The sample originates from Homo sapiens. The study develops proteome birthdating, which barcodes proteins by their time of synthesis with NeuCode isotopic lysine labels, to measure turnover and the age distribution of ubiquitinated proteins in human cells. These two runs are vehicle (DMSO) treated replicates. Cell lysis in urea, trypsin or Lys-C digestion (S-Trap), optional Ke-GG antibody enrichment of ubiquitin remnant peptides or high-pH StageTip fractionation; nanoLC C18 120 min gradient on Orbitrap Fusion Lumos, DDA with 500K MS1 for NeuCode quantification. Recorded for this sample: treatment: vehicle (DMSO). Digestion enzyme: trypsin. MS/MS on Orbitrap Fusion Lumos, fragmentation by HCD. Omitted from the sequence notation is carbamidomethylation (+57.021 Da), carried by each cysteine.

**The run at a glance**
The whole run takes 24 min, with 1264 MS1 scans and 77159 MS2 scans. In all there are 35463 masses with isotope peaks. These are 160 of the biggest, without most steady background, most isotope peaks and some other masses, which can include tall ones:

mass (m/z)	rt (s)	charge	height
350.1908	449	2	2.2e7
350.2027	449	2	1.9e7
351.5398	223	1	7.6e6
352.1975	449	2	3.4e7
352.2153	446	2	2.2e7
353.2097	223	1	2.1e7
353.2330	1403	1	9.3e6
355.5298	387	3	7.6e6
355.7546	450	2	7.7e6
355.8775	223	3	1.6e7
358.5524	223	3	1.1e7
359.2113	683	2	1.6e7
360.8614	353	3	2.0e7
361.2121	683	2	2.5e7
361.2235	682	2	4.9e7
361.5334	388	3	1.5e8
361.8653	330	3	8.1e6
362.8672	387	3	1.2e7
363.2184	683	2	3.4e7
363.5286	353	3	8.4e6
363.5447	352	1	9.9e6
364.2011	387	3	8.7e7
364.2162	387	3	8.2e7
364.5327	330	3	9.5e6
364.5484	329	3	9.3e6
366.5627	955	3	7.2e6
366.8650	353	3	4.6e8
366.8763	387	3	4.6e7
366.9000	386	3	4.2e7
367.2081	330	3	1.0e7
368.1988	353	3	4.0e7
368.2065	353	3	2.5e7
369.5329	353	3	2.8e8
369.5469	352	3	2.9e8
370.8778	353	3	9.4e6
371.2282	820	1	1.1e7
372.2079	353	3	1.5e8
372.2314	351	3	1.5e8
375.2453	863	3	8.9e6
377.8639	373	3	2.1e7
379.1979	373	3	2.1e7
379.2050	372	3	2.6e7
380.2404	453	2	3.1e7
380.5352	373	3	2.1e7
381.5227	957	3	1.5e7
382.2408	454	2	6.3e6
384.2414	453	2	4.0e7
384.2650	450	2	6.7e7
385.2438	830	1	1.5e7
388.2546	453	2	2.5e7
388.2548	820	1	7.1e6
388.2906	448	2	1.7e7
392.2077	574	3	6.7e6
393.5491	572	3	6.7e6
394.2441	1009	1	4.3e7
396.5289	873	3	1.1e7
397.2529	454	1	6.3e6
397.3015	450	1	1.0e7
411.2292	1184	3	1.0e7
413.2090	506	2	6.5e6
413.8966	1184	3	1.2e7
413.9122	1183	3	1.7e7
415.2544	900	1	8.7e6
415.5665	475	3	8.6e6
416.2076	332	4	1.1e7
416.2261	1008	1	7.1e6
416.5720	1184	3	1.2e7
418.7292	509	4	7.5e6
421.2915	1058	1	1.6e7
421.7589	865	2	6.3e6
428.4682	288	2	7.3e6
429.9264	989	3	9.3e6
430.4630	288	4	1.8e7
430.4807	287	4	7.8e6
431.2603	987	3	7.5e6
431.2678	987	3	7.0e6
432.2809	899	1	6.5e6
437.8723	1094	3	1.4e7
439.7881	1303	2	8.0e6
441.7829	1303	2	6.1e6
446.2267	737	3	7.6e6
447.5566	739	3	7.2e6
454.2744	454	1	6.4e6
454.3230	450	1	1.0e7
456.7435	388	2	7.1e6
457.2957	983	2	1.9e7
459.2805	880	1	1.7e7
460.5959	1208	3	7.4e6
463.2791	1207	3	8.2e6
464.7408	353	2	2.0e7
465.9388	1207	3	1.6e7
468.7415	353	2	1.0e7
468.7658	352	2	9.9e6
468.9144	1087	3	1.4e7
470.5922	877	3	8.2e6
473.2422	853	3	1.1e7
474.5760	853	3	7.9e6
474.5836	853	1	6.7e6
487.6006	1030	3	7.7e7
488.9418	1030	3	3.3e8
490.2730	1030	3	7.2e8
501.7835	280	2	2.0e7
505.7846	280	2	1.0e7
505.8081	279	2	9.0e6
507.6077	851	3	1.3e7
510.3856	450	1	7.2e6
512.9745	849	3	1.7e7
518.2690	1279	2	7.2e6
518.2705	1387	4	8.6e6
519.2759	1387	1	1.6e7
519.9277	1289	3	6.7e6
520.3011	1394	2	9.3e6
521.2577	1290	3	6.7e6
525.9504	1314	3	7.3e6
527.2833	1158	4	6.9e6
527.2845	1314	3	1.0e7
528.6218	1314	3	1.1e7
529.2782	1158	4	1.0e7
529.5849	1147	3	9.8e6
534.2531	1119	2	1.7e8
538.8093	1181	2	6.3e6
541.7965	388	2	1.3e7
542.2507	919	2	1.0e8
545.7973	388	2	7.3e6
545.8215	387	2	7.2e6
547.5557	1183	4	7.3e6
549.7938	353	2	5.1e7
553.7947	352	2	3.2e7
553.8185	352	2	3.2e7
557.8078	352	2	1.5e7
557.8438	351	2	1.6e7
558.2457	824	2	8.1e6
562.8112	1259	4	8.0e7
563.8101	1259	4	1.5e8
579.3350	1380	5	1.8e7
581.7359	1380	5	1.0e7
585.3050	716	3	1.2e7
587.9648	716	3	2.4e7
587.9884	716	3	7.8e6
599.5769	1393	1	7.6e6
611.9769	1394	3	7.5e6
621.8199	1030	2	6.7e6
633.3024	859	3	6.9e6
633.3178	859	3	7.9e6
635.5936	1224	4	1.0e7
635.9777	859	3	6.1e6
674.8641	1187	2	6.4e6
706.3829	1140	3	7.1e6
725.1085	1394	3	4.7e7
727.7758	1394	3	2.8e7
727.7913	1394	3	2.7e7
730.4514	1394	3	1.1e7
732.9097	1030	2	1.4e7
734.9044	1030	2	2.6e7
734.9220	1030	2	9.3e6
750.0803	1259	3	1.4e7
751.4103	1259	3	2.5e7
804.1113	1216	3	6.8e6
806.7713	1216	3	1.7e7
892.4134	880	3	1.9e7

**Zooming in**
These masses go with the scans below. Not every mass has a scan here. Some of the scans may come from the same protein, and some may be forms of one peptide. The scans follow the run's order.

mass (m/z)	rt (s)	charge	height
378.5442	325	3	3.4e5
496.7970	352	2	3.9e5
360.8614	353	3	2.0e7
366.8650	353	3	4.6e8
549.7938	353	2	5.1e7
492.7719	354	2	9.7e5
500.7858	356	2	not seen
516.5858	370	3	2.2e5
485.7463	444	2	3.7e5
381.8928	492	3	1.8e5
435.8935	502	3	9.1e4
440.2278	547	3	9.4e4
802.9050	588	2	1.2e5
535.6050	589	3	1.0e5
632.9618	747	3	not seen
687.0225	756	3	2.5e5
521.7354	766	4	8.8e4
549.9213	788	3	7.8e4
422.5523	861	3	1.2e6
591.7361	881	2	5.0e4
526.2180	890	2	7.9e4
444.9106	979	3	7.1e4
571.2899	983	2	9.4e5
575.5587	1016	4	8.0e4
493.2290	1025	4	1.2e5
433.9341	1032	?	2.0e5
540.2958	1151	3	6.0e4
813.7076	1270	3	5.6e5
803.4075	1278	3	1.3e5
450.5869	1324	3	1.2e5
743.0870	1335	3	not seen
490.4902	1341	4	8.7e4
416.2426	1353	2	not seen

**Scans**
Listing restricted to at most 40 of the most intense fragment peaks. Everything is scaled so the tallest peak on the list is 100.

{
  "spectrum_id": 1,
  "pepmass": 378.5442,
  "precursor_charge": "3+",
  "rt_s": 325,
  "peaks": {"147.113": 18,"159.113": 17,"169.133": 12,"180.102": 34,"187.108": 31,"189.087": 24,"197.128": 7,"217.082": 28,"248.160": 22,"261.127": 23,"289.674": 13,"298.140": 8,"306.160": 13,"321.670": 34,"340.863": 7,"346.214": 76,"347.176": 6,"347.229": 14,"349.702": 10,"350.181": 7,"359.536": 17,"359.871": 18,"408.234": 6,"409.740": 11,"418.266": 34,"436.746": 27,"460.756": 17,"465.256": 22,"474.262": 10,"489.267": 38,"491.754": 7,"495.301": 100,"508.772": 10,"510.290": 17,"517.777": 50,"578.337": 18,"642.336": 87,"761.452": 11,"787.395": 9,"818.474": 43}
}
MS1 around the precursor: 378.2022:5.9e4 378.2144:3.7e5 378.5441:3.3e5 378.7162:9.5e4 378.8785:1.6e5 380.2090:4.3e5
Peak annotations: 147.113 is y1; 248.160 is y2; 347.229 is y3; 418.266 is y4; 761.452 is y6; 818.474 is y7; 409.740 is y7^2; 474.262 is y8^2; 517.777 is y9^2; 187.108 is b2; 787.395 is b7; 465.256 is y8-H2O^2; 508.772 is y9-H2O^2; 298.140 is b3-H2O; 159.113 is a2
Match: VSEGTK(+114.04)AVTK (99%)

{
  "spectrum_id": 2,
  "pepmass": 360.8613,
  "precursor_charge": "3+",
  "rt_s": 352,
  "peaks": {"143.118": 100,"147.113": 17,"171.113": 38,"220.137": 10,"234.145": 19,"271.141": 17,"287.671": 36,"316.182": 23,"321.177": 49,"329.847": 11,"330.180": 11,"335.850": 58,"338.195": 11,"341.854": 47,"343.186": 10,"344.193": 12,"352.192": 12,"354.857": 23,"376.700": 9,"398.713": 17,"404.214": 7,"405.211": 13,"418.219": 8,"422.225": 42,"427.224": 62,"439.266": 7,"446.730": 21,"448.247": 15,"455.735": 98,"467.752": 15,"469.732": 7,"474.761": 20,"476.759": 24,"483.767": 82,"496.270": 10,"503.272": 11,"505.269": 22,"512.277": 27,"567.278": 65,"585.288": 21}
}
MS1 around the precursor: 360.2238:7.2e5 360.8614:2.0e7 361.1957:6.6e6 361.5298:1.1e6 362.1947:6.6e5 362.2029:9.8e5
Peak annotations: 147.113 is y1; 234.145 is y2; 321.177 is y3; 455.735 is y8^2; 171.113 is b2; 446.730 is y8-H2O^2; 143.118 is a2; 354.857 is prec-H2O^3
Match: LGFITNNSSK (90%)

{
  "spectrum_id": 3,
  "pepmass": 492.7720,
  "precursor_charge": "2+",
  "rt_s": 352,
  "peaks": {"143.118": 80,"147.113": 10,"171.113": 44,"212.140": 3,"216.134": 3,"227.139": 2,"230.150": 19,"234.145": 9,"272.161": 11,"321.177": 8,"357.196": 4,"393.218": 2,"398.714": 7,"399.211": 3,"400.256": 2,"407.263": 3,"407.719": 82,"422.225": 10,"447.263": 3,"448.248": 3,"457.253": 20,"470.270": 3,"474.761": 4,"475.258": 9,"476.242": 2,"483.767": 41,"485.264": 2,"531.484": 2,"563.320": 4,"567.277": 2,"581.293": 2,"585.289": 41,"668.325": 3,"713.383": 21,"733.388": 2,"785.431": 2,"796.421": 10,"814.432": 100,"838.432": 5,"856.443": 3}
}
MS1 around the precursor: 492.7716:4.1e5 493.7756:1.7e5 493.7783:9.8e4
Peak annotations: 147.113 is y1; 234.145 is y2; 321.177 is y3; 422.225 is y4; 585.289 is y5; 713.383 is y6; 357.196 is y6^2; 814.432 is y7; 407.719 is y7^2; 457.253 is y8^2; 171.113 is b2; 272.161 is b3; 400.256 is b4; 563.320 is b5; 838.432 is b8; 216.134 is y2-H2O; 567.277 is y5-H2O; 796.421 is y7-H2O; 398.714 is y7-H2O^2; 448.248 is y8-H2O^2; 733.388 is b7-H2O; 143.118 is a2; 483.767 is prec-H2O^2; 212.140 is int. TK-H2O; 230.150 is int. TK
Match: AVTKYTSSK (99%)

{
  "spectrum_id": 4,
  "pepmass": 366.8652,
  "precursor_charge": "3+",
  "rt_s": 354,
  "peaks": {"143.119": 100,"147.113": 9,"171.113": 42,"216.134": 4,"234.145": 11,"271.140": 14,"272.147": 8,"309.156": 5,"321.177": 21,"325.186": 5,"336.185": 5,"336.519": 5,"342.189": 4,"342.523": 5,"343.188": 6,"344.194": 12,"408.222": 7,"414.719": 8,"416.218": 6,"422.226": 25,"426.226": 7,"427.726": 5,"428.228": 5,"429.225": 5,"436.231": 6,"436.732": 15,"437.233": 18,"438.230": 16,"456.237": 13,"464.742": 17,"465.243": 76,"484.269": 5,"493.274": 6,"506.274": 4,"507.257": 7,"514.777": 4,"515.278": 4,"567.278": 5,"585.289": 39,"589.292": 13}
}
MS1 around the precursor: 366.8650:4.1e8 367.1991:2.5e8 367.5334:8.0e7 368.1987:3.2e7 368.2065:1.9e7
Against scan 3, this peptide measures about 114.04 Da heavier. The peaks in common include scan 3's b2, y1, y2, y3, y4 and y5. Moved by the same mass, divided by the ion's charge: that scan's y7^2 to 464.742.
Peak annotations: 147.113 is y1; 234.145 is y2; 321.177 is y3; 422.226 is y4; 585.289 is y5; 464.742 is y7^2; 343.188 is y8^3; 171.113 is b2; 216.134 is y2-H2O; 567.278 is y5-H2O; 143.119 is a2; 344.194 is int. TK(+114.04); 507.257 is int. TK(+114.04)Y
Match: AVTK(+114.04)YTSSK (99%)

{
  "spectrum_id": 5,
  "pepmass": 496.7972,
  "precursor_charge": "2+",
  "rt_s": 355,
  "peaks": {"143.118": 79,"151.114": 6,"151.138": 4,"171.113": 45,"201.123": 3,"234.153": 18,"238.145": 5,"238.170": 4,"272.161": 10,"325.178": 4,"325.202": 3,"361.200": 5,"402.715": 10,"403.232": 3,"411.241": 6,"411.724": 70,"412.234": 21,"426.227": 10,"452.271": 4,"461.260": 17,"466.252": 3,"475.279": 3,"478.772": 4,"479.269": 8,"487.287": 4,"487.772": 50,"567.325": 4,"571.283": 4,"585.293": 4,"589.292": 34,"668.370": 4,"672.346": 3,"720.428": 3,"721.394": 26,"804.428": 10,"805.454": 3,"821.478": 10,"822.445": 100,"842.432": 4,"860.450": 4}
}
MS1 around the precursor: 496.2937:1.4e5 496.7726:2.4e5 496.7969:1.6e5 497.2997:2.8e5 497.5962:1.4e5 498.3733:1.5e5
Peak annotations: 151.138 is y1; 238.170 is y2; 325.202 is y3; 171.113 is b2; 272.161 is b3; 805.454 is y7-NH3; 403.232 is y7-NH3^2; 452.271 is y8-H2O^2; 143.118 is a2
Match: AVTK(+4.03)YTSSK(+4.03) (98%)

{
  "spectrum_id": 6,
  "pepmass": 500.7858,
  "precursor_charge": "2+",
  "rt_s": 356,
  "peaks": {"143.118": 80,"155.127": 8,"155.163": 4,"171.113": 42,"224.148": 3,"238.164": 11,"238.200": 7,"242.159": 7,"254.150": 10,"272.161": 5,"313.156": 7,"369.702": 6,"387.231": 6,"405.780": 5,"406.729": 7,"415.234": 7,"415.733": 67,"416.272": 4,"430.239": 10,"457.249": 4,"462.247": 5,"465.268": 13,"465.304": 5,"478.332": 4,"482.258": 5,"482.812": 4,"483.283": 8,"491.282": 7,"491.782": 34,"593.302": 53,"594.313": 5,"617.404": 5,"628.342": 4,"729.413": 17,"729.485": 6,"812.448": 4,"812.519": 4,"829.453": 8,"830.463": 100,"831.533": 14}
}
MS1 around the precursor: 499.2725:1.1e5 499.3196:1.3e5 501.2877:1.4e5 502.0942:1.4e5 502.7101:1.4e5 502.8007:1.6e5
Relative to scan 3, the neutral mass is about 16.03 Da heavier. Shared peaks include scan 3's b2 and b3. Moved by the same mass, divided by the ion's charge: scan 3's y6 to 729.413, y7 to 830.463, y7^2 to 415.733, y8^2 to 465.268.
Peak annotations: 155.127 is y1; 242.159 is y2; 430.239 is y4; 593.302 is y5; 729.413 is y6; 830.463 is y7; 415.733 is y7^2; 465.268 is y8^2; 171.113 is b2; 272.161 is b3; 224.148 is y2-H2O; 812.448 is y7-H2O; 406.729 is y7-H2O^2; 254.150 is b3-H2O; 143.118 is a2; 491.782 is prec-H2O^2; 238.164 is int. TK(+8.01)
Match: AVTK(+8.01)YTSSK(+8.01) (99%)

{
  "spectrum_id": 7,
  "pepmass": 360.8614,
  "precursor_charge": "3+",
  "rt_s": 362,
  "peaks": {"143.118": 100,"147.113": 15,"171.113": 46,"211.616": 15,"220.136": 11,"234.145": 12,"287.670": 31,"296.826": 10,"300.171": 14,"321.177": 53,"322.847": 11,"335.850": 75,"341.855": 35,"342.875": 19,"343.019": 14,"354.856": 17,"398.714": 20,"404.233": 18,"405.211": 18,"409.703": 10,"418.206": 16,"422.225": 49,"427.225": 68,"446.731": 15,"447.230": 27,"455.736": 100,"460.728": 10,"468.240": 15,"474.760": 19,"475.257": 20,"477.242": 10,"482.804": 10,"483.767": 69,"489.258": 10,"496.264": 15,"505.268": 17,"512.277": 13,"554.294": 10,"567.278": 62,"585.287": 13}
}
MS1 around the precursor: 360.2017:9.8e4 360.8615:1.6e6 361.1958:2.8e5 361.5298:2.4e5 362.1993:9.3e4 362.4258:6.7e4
The same precursor as scan 2 and at about the same time. The peaks in common include that scan's b2, y1, y2, y3 and y8^2.
Peak annotations: 147.113 is y1; 234.145 is y2; 321.177 is y3; 455.736 is y8^2; 171.113 is b2; 446.731 is y8-H2O^2; 300.171 is b3-H2O; 143.118 is a2; 354.856 is prec-H2O^3
Match: LGFITNNSSK (85%)

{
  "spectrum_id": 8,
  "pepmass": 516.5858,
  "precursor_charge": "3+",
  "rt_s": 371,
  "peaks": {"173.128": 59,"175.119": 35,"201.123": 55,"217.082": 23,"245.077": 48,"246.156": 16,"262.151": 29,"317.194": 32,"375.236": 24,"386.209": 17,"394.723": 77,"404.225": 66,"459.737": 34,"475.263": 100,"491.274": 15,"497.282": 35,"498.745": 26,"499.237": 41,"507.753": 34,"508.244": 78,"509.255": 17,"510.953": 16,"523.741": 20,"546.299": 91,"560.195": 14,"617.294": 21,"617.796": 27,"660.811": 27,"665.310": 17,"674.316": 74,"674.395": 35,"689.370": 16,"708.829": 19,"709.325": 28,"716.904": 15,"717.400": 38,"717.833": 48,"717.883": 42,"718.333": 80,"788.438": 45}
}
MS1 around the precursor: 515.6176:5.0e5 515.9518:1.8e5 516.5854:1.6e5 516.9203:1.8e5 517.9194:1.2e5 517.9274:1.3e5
Peak annotations: 175.119 is y1; 246.156 is y2; 317.194 is y3; 404.225 is y4; 475.263 is y5; 546.299 is y6; 788.438 is y7; 394.723 is y7^2; 509.255 is y9^2; 674.316 is y12^2; 717.833 is y13^2; 201.123 is b2; 665.310 is y12-H2O^2; 708.829 is y13-H2O^2; 709.325 is y13-NH3^2; 173.128 is a2; 718.333 is y13^2 13C
Match: LSSDQNDK(+114.04)AASAAR (99%)

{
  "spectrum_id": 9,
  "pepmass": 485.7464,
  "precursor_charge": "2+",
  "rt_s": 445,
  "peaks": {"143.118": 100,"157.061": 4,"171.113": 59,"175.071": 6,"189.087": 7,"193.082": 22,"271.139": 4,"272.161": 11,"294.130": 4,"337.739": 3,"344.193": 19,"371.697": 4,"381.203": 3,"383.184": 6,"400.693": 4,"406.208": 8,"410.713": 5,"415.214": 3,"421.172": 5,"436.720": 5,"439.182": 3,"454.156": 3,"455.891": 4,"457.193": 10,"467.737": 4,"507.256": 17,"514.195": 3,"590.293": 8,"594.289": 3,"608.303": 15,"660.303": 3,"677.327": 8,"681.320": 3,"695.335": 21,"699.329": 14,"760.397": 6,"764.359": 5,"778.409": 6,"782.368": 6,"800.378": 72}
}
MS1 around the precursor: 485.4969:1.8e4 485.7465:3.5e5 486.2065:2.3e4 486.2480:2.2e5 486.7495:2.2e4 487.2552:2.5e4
Compared with scan 4, this peptide measures about 128.10 Da lighter. The peaks in common include that scan's b2. Shifted by that mass, divided by the ion's charge: that scan's y3 to 193.082 (y2 here), y4 to 294.130 (y3 here), y5 to 457.193 (y4 here), y7^2 to 400.693 (y6^2 here).
Peak annotations: 193.082 is y2; 294.130 is y3; 457.193 is y4; 699.329 is y5; 800.378 is y6; 400.693 is y6^2; 171.113 is b2; 272.161 is b3; 778.409 is b6; 175.071 is y2-H2O; 439.182 is y4-H2O; 681.320 is y5-H2O; 782.368 is y6-H2O; 760.397 is b6-H2O; 143.118 is a2; 189.087 is int. TS; 344.193 is int. TK(+114.04); 406.208 is int. K(+114.04)Y; 507.256 is int. TK(+114.04)Y; 594.289 is int. K(+114.04)YTS; 608.303 is int. TK(+114.04)YT
Match: AVTK(+114.04)YTSS (99%)

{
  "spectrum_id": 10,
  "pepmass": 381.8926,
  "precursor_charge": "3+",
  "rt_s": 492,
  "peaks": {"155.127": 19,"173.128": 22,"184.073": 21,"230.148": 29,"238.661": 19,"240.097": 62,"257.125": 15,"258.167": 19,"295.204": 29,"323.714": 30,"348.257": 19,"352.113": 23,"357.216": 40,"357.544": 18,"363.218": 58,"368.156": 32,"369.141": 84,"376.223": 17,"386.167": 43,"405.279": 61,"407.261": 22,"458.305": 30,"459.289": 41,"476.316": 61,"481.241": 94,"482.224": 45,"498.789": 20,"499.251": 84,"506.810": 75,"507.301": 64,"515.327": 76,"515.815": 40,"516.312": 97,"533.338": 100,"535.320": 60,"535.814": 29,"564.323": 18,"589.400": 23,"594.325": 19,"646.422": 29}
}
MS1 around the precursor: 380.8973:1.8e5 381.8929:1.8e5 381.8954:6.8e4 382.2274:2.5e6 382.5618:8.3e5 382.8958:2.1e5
Peak annotations: -
Match: none found

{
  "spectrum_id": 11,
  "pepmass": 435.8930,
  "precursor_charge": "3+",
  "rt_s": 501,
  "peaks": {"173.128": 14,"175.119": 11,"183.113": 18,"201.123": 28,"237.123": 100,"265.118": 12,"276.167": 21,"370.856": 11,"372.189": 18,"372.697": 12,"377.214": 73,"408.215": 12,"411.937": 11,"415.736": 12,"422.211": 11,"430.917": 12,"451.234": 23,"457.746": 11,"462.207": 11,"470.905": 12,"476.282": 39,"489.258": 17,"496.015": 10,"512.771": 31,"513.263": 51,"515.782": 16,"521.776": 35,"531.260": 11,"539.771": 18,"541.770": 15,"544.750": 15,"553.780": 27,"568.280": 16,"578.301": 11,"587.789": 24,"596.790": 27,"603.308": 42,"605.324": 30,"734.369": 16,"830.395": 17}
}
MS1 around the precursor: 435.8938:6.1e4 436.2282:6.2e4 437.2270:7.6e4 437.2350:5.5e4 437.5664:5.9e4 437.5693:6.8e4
Peak annotations: 175.119 is y1; 276.167 is y2; 377.214 is y3; 476.282 is y4; 605.324 is y5; 734.369 is y6; 596.790 is y9^2; 201.123 is b2; 830.395 is b6; 587.789 is y9-H2O^2; 183.113 is b2-H2O; 173.128 is a2
Match: ISEK(+114.04)EEVTTR (99%)

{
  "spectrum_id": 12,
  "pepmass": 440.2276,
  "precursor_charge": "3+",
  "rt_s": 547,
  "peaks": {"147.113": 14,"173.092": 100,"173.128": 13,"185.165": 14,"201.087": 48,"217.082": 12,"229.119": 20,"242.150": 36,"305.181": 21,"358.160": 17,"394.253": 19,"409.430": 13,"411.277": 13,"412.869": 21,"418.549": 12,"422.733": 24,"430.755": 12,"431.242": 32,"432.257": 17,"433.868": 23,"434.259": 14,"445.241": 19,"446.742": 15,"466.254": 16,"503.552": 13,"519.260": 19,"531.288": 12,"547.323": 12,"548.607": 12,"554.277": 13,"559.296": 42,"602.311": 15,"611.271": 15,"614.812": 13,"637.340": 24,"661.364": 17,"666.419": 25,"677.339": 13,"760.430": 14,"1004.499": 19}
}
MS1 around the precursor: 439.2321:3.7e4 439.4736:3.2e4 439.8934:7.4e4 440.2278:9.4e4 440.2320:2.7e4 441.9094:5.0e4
Peak annotations: 147.113 is y1; 305.181 is y3; 547.323 is y4; 661.364 is y5; 760.430 is y6; 445.241 is y7^2; 1004.499 is y8; 559.296 is y9^2; 201.087 is b2; 614.812 is y10-H2O^2; 173.092 is a2; 358.160 is int. ELD
Match: AELDEVNK(+114.04)SAK with an M+1 precursor (99%)

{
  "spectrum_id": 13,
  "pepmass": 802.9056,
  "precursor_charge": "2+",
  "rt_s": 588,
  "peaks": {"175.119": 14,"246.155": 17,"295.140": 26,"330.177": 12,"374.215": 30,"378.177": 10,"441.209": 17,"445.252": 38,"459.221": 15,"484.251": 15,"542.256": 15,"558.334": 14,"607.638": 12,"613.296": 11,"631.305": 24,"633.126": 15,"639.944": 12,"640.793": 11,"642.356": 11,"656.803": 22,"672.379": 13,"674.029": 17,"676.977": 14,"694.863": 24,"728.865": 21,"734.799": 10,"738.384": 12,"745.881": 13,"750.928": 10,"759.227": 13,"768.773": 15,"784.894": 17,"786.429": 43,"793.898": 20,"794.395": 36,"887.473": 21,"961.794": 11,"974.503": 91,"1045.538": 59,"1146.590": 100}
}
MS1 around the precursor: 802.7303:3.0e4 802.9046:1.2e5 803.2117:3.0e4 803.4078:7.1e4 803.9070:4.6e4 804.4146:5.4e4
Peak annotations: 175.119 is y1; 246.155 is y2; 374.215 is y3; 445.252 is y4; 558.334 is y5; 672.379 is y6; 786.429 is y7; 887.473 is y8; 974.503 is y9; 1045.538 is y10; 1146.590 is y11; 694.863 is y12^2; 738.384 is y13^2; 459.221 is b3; 631.305 is b5; 441.209 is b3-H2O; 542.256 is b4-H2O; 613.296 is b5-H2O; 793.898 is prec-H2O^2; 794.395 is prec-NH3^2; 330.177 is int. SK(+114.04)
Match: (+42.01)-SSK(+114.04)TASTNNIAQAR (99%)

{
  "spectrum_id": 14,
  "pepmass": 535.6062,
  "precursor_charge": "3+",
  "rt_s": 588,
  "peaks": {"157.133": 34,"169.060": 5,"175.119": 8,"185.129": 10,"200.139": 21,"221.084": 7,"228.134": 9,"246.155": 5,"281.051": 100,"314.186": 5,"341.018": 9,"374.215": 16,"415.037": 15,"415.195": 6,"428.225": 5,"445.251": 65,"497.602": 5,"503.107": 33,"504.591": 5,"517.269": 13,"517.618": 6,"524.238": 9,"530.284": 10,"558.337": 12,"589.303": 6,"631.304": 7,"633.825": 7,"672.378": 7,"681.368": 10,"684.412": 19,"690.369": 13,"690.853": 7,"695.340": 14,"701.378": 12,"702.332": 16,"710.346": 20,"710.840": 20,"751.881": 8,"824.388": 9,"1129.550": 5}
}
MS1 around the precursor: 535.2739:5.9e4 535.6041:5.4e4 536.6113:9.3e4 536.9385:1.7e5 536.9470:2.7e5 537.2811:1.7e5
Same neutral mass as scan 13, at another charge and at about the same time. The peaks in common include that scan's b5, y1, y2, y3, y4, y5 and y6.
Peak annotations: 175.119 is y1; 246.155 is y2; 374.215 is y3; 445.251 is y4; 558.337 is y5; 672.378 is y6; 631.304 is b5; 524.238 is b9^2; 428.225 is y4-NH3; 1129.550 is y11-NH3
Match: (+42.01)-SSK(+114.04)TASTNNIAQAR (99%)

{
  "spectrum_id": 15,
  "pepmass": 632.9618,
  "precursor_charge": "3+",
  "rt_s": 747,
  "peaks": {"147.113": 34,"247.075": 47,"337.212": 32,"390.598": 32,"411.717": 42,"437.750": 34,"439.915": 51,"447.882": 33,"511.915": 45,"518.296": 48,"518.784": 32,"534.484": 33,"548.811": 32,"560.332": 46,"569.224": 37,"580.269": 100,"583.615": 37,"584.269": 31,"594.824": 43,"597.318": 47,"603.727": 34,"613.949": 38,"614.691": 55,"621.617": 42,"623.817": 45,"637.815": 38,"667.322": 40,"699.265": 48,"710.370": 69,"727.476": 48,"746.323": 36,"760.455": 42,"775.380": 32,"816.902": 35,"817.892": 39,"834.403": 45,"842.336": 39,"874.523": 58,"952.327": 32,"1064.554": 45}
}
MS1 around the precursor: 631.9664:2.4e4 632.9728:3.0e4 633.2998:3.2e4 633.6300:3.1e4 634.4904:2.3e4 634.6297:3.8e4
Peak annotations: -
Match: no peptide assigned

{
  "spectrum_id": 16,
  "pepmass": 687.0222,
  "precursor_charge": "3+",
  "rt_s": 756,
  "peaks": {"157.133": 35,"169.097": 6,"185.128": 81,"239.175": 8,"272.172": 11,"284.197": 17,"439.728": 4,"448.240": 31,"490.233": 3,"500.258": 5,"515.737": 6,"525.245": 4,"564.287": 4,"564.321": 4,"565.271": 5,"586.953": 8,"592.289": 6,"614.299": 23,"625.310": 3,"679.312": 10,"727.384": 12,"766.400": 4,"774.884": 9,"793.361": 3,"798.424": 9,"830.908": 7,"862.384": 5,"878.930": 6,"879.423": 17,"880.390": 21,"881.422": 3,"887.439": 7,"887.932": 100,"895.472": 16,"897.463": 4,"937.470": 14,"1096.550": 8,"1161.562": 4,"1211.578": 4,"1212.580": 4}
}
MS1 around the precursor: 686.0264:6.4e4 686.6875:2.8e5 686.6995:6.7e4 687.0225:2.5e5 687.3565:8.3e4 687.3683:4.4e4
Peak annotations: 881.422 is y15^2; 185.128 is b2; 798.424 is b7; 157.133 is a2
Match: IALLEEENSR(+6.02)PHTNETSL (50%)

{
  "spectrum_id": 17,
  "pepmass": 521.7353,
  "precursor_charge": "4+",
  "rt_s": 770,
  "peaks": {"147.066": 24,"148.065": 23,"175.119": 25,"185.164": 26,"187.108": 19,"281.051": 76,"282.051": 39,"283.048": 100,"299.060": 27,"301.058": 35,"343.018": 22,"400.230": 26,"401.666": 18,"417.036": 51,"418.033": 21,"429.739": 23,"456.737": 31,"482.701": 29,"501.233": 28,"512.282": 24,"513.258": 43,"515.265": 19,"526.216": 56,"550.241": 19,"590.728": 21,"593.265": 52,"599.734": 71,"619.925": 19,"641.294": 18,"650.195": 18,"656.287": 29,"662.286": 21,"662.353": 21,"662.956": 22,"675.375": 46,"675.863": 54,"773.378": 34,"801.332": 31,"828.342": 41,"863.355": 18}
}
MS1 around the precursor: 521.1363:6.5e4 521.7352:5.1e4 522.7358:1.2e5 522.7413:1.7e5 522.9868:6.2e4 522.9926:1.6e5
Peak annotations: 175.119 is y1; 641.294 is y5; 801.332 is y6; 482.701 is y7^2; 526.216 is y8^2; 599.734 is y9^2; 828.342 is y14^2; 662.286 is y16^3; 187.108 is b2; 773.378 is b7; 590.728 is y9-H2O^2
Match: VSK(+114.04)ASADLM(+15.99)SYCEEHAR (99%)

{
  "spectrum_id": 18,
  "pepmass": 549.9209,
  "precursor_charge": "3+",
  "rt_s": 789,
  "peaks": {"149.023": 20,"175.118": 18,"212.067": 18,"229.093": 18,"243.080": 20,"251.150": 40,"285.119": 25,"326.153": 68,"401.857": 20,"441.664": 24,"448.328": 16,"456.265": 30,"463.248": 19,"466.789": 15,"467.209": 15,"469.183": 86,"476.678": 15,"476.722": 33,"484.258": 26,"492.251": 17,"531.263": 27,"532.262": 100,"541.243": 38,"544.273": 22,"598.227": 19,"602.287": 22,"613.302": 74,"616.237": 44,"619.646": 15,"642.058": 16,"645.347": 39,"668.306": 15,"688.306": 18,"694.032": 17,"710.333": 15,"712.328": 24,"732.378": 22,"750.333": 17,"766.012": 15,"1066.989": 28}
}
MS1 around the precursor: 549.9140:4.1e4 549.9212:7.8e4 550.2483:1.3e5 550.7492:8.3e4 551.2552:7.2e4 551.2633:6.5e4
Peak annotations: 175.118 is y1; 532.262 is y4; 645.347 is y5; 732.378 is y6; 710.333 is y11^2; 229.093 is b2; 212.067 is b2-NH3
Match: NNSDK(+114.04)DQSLGNWR (90%)

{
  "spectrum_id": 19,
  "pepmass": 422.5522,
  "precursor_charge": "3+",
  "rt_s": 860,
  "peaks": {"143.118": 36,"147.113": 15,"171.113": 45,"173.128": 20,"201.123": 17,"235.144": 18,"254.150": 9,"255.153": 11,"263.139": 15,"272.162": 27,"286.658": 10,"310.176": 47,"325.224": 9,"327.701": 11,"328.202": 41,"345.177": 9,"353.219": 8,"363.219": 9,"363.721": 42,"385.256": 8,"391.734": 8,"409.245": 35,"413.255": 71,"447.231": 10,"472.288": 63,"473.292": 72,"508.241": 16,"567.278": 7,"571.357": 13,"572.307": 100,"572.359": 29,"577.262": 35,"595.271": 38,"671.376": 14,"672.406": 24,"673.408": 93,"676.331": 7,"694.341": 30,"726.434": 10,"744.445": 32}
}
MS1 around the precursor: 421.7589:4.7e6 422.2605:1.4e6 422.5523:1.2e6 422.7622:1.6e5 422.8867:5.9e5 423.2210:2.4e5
Peak annotations: 147.113 is y1; 310.176 is y2; 409.245 is y3; 572.307 is y4; 286.658 is y4^2; 671.376 is y5; 345.177 is b3; 508.241 is b4; 595.271 is b5; 694.341 is b6; 577.262 is b5-H2O; 676.331 is b6-H2O; 567.278 is a5
Match: KESYSVYVYK (99%)

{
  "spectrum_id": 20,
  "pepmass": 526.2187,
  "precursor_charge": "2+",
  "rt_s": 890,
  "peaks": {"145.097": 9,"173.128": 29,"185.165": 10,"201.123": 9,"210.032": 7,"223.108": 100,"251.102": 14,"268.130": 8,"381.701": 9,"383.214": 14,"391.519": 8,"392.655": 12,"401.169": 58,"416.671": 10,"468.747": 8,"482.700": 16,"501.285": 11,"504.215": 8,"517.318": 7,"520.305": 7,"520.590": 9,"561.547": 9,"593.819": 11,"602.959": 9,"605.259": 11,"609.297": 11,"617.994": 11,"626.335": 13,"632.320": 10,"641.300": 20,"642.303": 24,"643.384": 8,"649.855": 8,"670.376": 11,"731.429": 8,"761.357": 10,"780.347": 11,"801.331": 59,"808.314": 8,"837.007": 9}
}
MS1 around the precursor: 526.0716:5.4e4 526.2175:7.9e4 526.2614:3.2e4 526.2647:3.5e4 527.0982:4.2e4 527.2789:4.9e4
Compared with scan 17, the neutral mass is about 1032.49 Da lighter. Recurring here: that scan's y5, y6 and y7^2.
Peak annotations: 383.214 is y3; 641.300 is y5; 801.331 is y6; 401.169 is y6^2; 482.700 is y7^2; 251.102 is b2; 392.655 is y6-NH3^2; 223.108 is a2
Match: SYCEEHAR (95%)

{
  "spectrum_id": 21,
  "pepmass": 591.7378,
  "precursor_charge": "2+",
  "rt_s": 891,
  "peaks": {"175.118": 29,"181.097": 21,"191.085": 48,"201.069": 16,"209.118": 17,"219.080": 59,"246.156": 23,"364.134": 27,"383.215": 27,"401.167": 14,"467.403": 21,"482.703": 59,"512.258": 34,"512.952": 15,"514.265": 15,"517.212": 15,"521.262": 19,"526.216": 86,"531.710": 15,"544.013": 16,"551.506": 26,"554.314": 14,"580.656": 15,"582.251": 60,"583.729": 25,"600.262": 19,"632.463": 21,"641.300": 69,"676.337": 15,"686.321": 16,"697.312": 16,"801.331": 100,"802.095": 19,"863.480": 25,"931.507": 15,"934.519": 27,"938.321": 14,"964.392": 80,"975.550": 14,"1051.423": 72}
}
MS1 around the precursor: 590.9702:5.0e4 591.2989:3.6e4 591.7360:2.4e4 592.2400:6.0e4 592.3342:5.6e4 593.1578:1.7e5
Compared with scan 20, this peptide measures about 131.04 Da heavier. Recurring here: that scan's y3, y5, y6, y6^2 and y7^2.
Peak annotations: 175.118 is y1; 246.156 is y2; 383.215 is y3; 512.258 is y4; 641.300 is y5; 801.331 is y6; 401.167 is y6^2; 964.392 is y7; 482.703 is y7^2; 1051.423 is y8; 526.216 is y8^2; 219.080 is b2; 517.212 is y8-H2O^2; 201.069 is b2-H2O; 364.134 is b3-H2O; 191.085 is a2
Match: MSYCEEHAR (99%)

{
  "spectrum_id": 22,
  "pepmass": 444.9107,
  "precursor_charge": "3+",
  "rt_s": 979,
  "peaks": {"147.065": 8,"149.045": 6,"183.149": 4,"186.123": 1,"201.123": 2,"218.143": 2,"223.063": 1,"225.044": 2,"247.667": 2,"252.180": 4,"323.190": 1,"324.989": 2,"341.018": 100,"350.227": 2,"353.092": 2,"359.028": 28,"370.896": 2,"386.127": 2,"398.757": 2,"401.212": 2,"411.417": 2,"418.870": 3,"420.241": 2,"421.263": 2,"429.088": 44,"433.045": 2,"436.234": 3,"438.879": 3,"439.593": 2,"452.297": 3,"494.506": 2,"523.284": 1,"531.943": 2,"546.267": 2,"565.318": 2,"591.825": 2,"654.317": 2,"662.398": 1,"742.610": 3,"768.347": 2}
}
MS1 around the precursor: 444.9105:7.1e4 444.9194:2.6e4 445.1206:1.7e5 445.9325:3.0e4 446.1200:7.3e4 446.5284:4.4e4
Peak annotations: 252.180 is y2; 452.297 is y4; 523.284 is y9^2; 201.123 is b2; 662.398 is y6-H2O
Match: TVSYTTEVSLPK(+8.01) (35%)

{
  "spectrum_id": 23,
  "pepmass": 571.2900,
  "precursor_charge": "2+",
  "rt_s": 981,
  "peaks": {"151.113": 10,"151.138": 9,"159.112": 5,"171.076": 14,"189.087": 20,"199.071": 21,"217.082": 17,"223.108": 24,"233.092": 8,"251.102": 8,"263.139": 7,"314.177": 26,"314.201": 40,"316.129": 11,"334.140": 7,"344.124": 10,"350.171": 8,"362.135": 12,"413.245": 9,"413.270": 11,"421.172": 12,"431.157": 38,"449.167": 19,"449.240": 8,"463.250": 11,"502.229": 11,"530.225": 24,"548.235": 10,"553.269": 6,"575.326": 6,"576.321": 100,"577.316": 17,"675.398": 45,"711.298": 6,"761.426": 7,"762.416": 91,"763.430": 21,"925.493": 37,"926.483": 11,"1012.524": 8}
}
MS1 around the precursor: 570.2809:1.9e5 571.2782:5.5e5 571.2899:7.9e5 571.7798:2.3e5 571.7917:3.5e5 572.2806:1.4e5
Peak annotations: 151.138 is y1; 314.201 is y2; 413.270 is y3; 675.398 is y5; 925.493 is y7; 463.250 is y7^2; 1012.524 is y8; 217.082 is b2; 199.071 is b2-H2O; 362.135 is b3-H2O; 449.167 is b4-H2O; 548.235 is b5-H2O; 711.298 is b6-H2O; 189.087 is a2; 350.171 is int. YSV; 449.240 is int. SVYV
Match: ESYSVYVYK(+4.03) (99%)

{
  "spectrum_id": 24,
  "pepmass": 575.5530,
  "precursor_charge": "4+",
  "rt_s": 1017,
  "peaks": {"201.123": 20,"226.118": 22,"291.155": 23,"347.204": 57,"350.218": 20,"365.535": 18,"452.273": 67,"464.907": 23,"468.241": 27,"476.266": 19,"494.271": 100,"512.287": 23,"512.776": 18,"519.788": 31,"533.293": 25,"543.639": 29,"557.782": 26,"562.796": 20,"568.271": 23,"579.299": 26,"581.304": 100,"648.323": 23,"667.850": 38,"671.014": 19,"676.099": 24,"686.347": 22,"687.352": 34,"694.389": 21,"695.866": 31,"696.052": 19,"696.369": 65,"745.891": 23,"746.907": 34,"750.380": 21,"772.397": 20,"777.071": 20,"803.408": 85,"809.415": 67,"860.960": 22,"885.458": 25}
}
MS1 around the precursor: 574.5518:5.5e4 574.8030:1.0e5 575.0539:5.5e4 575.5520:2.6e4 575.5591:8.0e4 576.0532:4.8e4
Peak annotations: -
Match: unassigned

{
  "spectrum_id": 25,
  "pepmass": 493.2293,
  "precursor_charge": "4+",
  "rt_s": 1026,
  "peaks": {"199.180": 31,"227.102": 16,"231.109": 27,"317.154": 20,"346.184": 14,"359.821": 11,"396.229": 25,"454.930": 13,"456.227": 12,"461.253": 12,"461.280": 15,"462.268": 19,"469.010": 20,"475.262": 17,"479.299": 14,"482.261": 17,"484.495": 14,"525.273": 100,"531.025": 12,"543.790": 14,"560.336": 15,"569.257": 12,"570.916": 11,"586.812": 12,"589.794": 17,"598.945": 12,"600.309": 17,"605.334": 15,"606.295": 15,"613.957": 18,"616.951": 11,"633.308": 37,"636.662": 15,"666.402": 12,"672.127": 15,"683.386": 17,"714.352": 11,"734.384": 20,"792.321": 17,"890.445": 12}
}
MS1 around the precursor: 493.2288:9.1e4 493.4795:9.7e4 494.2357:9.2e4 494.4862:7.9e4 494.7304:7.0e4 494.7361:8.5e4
Peak annotations: 396.229 is y6^2; 525.273 is y8^2; 589.794 is y9^2; 633.308 is y10^2; 792.321 is b6
Match: MK(+114.04)DTDSEEEIREAFR (90%)

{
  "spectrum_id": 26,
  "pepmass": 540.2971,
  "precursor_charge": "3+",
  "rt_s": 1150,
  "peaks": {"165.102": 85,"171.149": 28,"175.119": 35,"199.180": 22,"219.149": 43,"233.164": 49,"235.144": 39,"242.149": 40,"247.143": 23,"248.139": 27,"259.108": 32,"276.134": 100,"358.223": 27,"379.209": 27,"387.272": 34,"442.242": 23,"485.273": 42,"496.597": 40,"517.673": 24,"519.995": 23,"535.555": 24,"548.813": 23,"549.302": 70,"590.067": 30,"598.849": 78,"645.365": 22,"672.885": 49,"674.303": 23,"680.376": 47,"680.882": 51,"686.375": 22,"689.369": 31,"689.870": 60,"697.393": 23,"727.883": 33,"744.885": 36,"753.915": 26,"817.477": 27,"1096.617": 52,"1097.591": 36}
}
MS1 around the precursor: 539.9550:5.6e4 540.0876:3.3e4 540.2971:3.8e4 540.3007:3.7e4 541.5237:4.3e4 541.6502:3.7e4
Peak annotations: -
Match: unknown

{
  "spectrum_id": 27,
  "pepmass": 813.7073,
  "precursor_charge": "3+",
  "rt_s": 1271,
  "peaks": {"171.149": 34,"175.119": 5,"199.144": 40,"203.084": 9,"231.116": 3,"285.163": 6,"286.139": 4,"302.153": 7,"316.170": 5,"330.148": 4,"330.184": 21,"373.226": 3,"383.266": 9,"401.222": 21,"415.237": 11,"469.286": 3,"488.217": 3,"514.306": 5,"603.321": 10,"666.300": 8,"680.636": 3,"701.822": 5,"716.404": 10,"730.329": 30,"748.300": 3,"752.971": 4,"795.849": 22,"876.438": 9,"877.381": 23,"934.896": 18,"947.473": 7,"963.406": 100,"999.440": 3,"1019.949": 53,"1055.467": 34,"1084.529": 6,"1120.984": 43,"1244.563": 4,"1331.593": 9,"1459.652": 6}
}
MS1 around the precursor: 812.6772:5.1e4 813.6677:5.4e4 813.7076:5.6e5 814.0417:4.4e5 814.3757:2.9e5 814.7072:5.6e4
Peak annotations: 175.119 is y1; 603.321 is y6; 716.404 is y7; 876.438 is y8; 947.473 is y9; 1084.529 is y10; 1244.563 is y11; 1331.593 is y12; 666.300 is y12^2; 701.822 is y13^2; 1459.652 is y14; 730.329 is y14^2; 795.849 is y15^2; 877.381 is y16^2; 934.896 is y17^2; 963.406 is y18^2; 1019.949 is y19^2; 1055.467 is y20^2; 1120.984 is y21^2; 199.144 is b2; 330.184 is b3; 401.222 is b4; 514.306 is b5; 171.149 is a2; 373.226 is a4; 203.084 is int. MA; 231.116 is int. VM; 286.139 is int. LGD; 302.153 is int. VMA; 316.170 is int. MAL; 415.237 is int. VMAL
Match: VVMALGDYMGASCHACIGGTNVR (99%)

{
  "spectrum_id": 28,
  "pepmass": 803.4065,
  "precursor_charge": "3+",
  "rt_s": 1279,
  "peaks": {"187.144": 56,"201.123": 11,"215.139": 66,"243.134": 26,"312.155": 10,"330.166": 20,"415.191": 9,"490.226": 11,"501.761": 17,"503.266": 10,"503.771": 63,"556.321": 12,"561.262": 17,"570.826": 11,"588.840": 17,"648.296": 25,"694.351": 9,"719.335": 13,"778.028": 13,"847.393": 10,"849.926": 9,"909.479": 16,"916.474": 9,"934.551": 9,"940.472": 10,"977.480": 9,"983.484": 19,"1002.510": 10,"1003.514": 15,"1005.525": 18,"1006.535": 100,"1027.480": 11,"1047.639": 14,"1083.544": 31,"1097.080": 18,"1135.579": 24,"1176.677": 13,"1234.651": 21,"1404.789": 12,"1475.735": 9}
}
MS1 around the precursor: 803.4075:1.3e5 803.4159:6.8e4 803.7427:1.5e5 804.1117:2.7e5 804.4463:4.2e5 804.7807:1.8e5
Peak annotations: 490.226 is y4; 561.262 is y5; 648.296 is y6; 719.335 is y7; 847.393 is y8; 694.351 is y12^2; 983.484 is y17^2; 1083.544 is y19^2; 243.134 is b2; 330.166 is b3; 415.191 is y8-H2O^2; 849.926 is y15-NH3^2; 312.155 is b3-H2O; 916.474 is b8-H2O; 1003.514 is b9-H2O; 215.139 is a2
Match: LESLSYQLSGLQK(+114.04)QASAAEDR (90%)

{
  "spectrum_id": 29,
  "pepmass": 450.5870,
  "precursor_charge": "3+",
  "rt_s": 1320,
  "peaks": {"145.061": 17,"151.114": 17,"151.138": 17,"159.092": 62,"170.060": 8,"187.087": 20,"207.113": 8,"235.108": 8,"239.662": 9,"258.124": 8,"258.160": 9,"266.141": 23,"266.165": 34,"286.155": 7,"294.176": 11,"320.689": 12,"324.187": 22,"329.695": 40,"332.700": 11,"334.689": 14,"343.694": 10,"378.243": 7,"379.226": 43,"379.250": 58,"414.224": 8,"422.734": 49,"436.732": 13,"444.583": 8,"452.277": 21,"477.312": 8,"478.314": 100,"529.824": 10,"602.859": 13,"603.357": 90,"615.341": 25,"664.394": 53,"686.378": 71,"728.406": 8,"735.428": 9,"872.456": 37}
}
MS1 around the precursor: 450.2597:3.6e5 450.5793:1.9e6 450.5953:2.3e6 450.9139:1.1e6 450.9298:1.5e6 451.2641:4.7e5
Peak annotations: -
Match: not identified

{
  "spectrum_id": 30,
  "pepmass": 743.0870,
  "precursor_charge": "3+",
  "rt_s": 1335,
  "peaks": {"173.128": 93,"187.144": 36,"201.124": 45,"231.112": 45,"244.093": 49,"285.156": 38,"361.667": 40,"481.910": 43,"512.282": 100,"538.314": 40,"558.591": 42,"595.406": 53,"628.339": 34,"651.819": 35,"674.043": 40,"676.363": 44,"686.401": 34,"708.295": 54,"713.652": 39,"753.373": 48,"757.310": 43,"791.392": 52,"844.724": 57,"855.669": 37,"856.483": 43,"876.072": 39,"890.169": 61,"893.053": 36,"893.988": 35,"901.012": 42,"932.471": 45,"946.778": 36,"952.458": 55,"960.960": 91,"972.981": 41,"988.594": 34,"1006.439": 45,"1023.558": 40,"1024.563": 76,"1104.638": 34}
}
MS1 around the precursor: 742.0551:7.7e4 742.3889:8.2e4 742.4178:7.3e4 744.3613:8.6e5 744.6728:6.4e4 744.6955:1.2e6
Peak annotations: -
Match: unidentified

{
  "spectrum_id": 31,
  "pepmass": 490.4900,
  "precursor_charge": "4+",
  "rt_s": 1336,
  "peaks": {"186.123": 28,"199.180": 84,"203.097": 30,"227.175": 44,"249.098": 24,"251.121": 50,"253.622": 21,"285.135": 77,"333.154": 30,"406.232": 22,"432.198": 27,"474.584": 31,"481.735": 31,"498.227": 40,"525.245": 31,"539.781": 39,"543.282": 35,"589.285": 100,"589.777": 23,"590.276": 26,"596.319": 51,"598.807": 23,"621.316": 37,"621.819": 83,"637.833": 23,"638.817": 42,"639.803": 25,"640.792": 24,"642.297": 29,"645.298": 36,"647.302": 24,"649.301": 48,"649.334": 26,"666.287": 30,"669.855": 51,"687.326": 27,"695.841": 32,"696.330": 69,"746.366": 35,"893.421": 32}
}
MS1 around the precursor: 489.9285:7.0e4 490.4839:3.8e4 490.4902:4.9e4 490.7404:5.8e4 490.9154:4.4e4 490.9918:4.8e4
Peak annotations: 746.366 is y6; 893.421 is y7; 589.285 is y9^2; 638.817 is y10^2; 695.841 is y11^2; 285.135 is b5^2; 687.326 is y11-NH3^2; 249.098 is b2-NH3; 666.287 is b6-NH3; 333.154 is b6-H2O^2; 525.245 is b9-NH3^2; 649.301 is b11-NH3^2; 432.198 is int. FHF
Match: QHTTTNVFHFTFMSEK(+4.03) (65%)

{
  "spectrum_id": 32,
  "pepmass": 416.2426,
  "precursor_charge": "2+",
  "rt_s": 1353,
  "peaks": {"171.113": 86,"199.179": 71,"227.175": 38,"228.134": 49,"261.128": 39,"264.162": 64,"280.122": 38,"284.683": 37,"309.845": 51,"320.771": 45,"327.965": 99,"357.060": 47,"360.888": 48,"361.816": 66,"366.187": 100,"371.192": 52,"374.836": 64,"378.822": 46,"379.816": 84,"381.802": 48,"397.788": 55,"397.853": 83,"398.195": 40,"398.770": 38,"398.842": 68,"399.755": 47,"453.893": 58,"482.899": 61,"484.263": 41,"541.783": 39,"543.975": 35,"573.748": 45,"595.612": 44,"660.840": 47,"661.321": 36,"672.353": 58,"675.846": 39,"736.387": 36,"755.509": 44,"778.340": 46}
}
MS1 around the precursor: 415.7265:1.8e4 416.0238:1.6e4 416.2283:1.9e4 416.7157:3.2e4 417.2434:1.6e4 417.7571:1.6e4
Peak annotations: -
Match: none found

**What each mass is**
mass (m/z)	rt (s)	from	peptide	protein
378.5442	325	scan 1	VSEGTK(+114.04)AVTK	H2BC5 (or a close relative)
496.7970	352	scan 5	AVTK(+4.03)YTSSK(+4.03)	H2BC5 (or a close relative)
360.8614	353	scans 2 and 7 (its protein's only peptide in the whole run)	LGFITNNSSK	PGP (rests on one peptide)
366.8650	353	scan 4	AVTK(+114.04)YTSSK	H2BC5 (or a close relative)
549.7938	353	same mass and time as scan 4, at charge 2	AVTK(+114.04)YTSSK	H2BC5 (or a close relative)
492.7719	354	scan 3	AVTKYTSSK	H2BC5 (or a close relative)
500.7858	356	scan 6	AVTK(+8.01)YTSSK(+8.01)	H2BC5 (or a close relative)
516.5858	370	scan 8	LSSDQNDK(+114.04)AASAAR	LMNB2
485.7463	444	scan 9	AVTK(+114.04)YTSS	H2BC5 (or a close relative)
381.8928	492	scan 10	unknown	-
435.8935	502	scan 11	ISEK(+114.04)EEVTTR	LMNB2
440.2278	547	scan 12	AELDEVNK(+114.04)SAK with an M+1 precursor	LMNB2
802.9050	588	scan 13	(+42.01)-SSK(+114.04)TASTNNIAQAR	GNG12
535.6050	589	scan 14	(+42.01)-SSK(+114.04)TASTNNIAQAR	GNG12
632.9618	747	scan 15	unknown	-
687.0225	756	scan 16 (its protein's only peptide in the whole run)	IALLEEENSR(+6.02)PHTNETSL (uncertain)	MCC, if the peptide is right (rests on one peptide)
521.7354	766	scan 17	VSK(+114.04)ASADLM(+15.99)SYCEEHAR	GNG12
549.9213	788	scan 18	NNSDK(+114.04)DQSLGNWR	LMNB2
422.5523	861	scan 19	KESYSVYVYK	H2BC5 (or a close relative)
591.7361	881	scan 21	MSYCEEHAR	GNG12
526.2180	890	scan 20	SYCEEHAR	GNG12
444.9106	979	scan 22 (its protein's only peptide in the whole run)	TVSYTTEVSLPK(+8.01) (only a guess)	CFAP47, if the peptide is right (rests on one peptide)
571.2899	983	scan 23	ESYSVYVYK(+4.03)	H2BC5 (or a close relative)
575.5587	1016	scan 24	unknown	-
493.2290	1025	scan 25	MK(+114.04)DTDSEEEIREAFR	CALM1
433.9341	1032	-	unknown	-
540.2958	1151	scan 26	unknown	-
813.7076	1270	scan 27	VVMALGDYMGASCHACIGGTNVR	EIF4A1
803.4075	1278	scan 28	LESLSYQLSGLQK(+114.04)QASAAEDR	LMNB2
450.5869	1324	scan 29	unknown	-
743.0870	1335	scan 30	unknown	-
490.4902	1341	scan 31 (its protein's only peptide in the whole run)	QHTTTNVFHFTFMSEK(+4.03) (uncertain)	ACOT9, if the peptide is right (rests on one peptide)
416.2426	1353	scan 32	unknown	-

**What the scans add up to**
- Scans 1, 3, 4, 5, 6, 9, 19 and 23: 5 peptides of Histone H2B type 1-D (H2BC5, P58876). These scans cover residues 35-44 and 112-126 of its 126 residues. Each could also come from a close relative.
- Scans 8, 11, 12, 18 and 28: 5 peptides of Lamin-B2 (LMNB2, Q03252). These scans cover residues 78-87, 126-136, 291-304, 314-334 and 490-502 of its 620 residues.
- Scans 13, 14, 17, 20 and 21: 4 peptides of Guanine nucleotide-binding protein G(I)/G(S)/G(O) subunit gamma-12 (GNG12, Q9UBI6). These scans cover residues 2-15 and 32-48 of its 72 residues.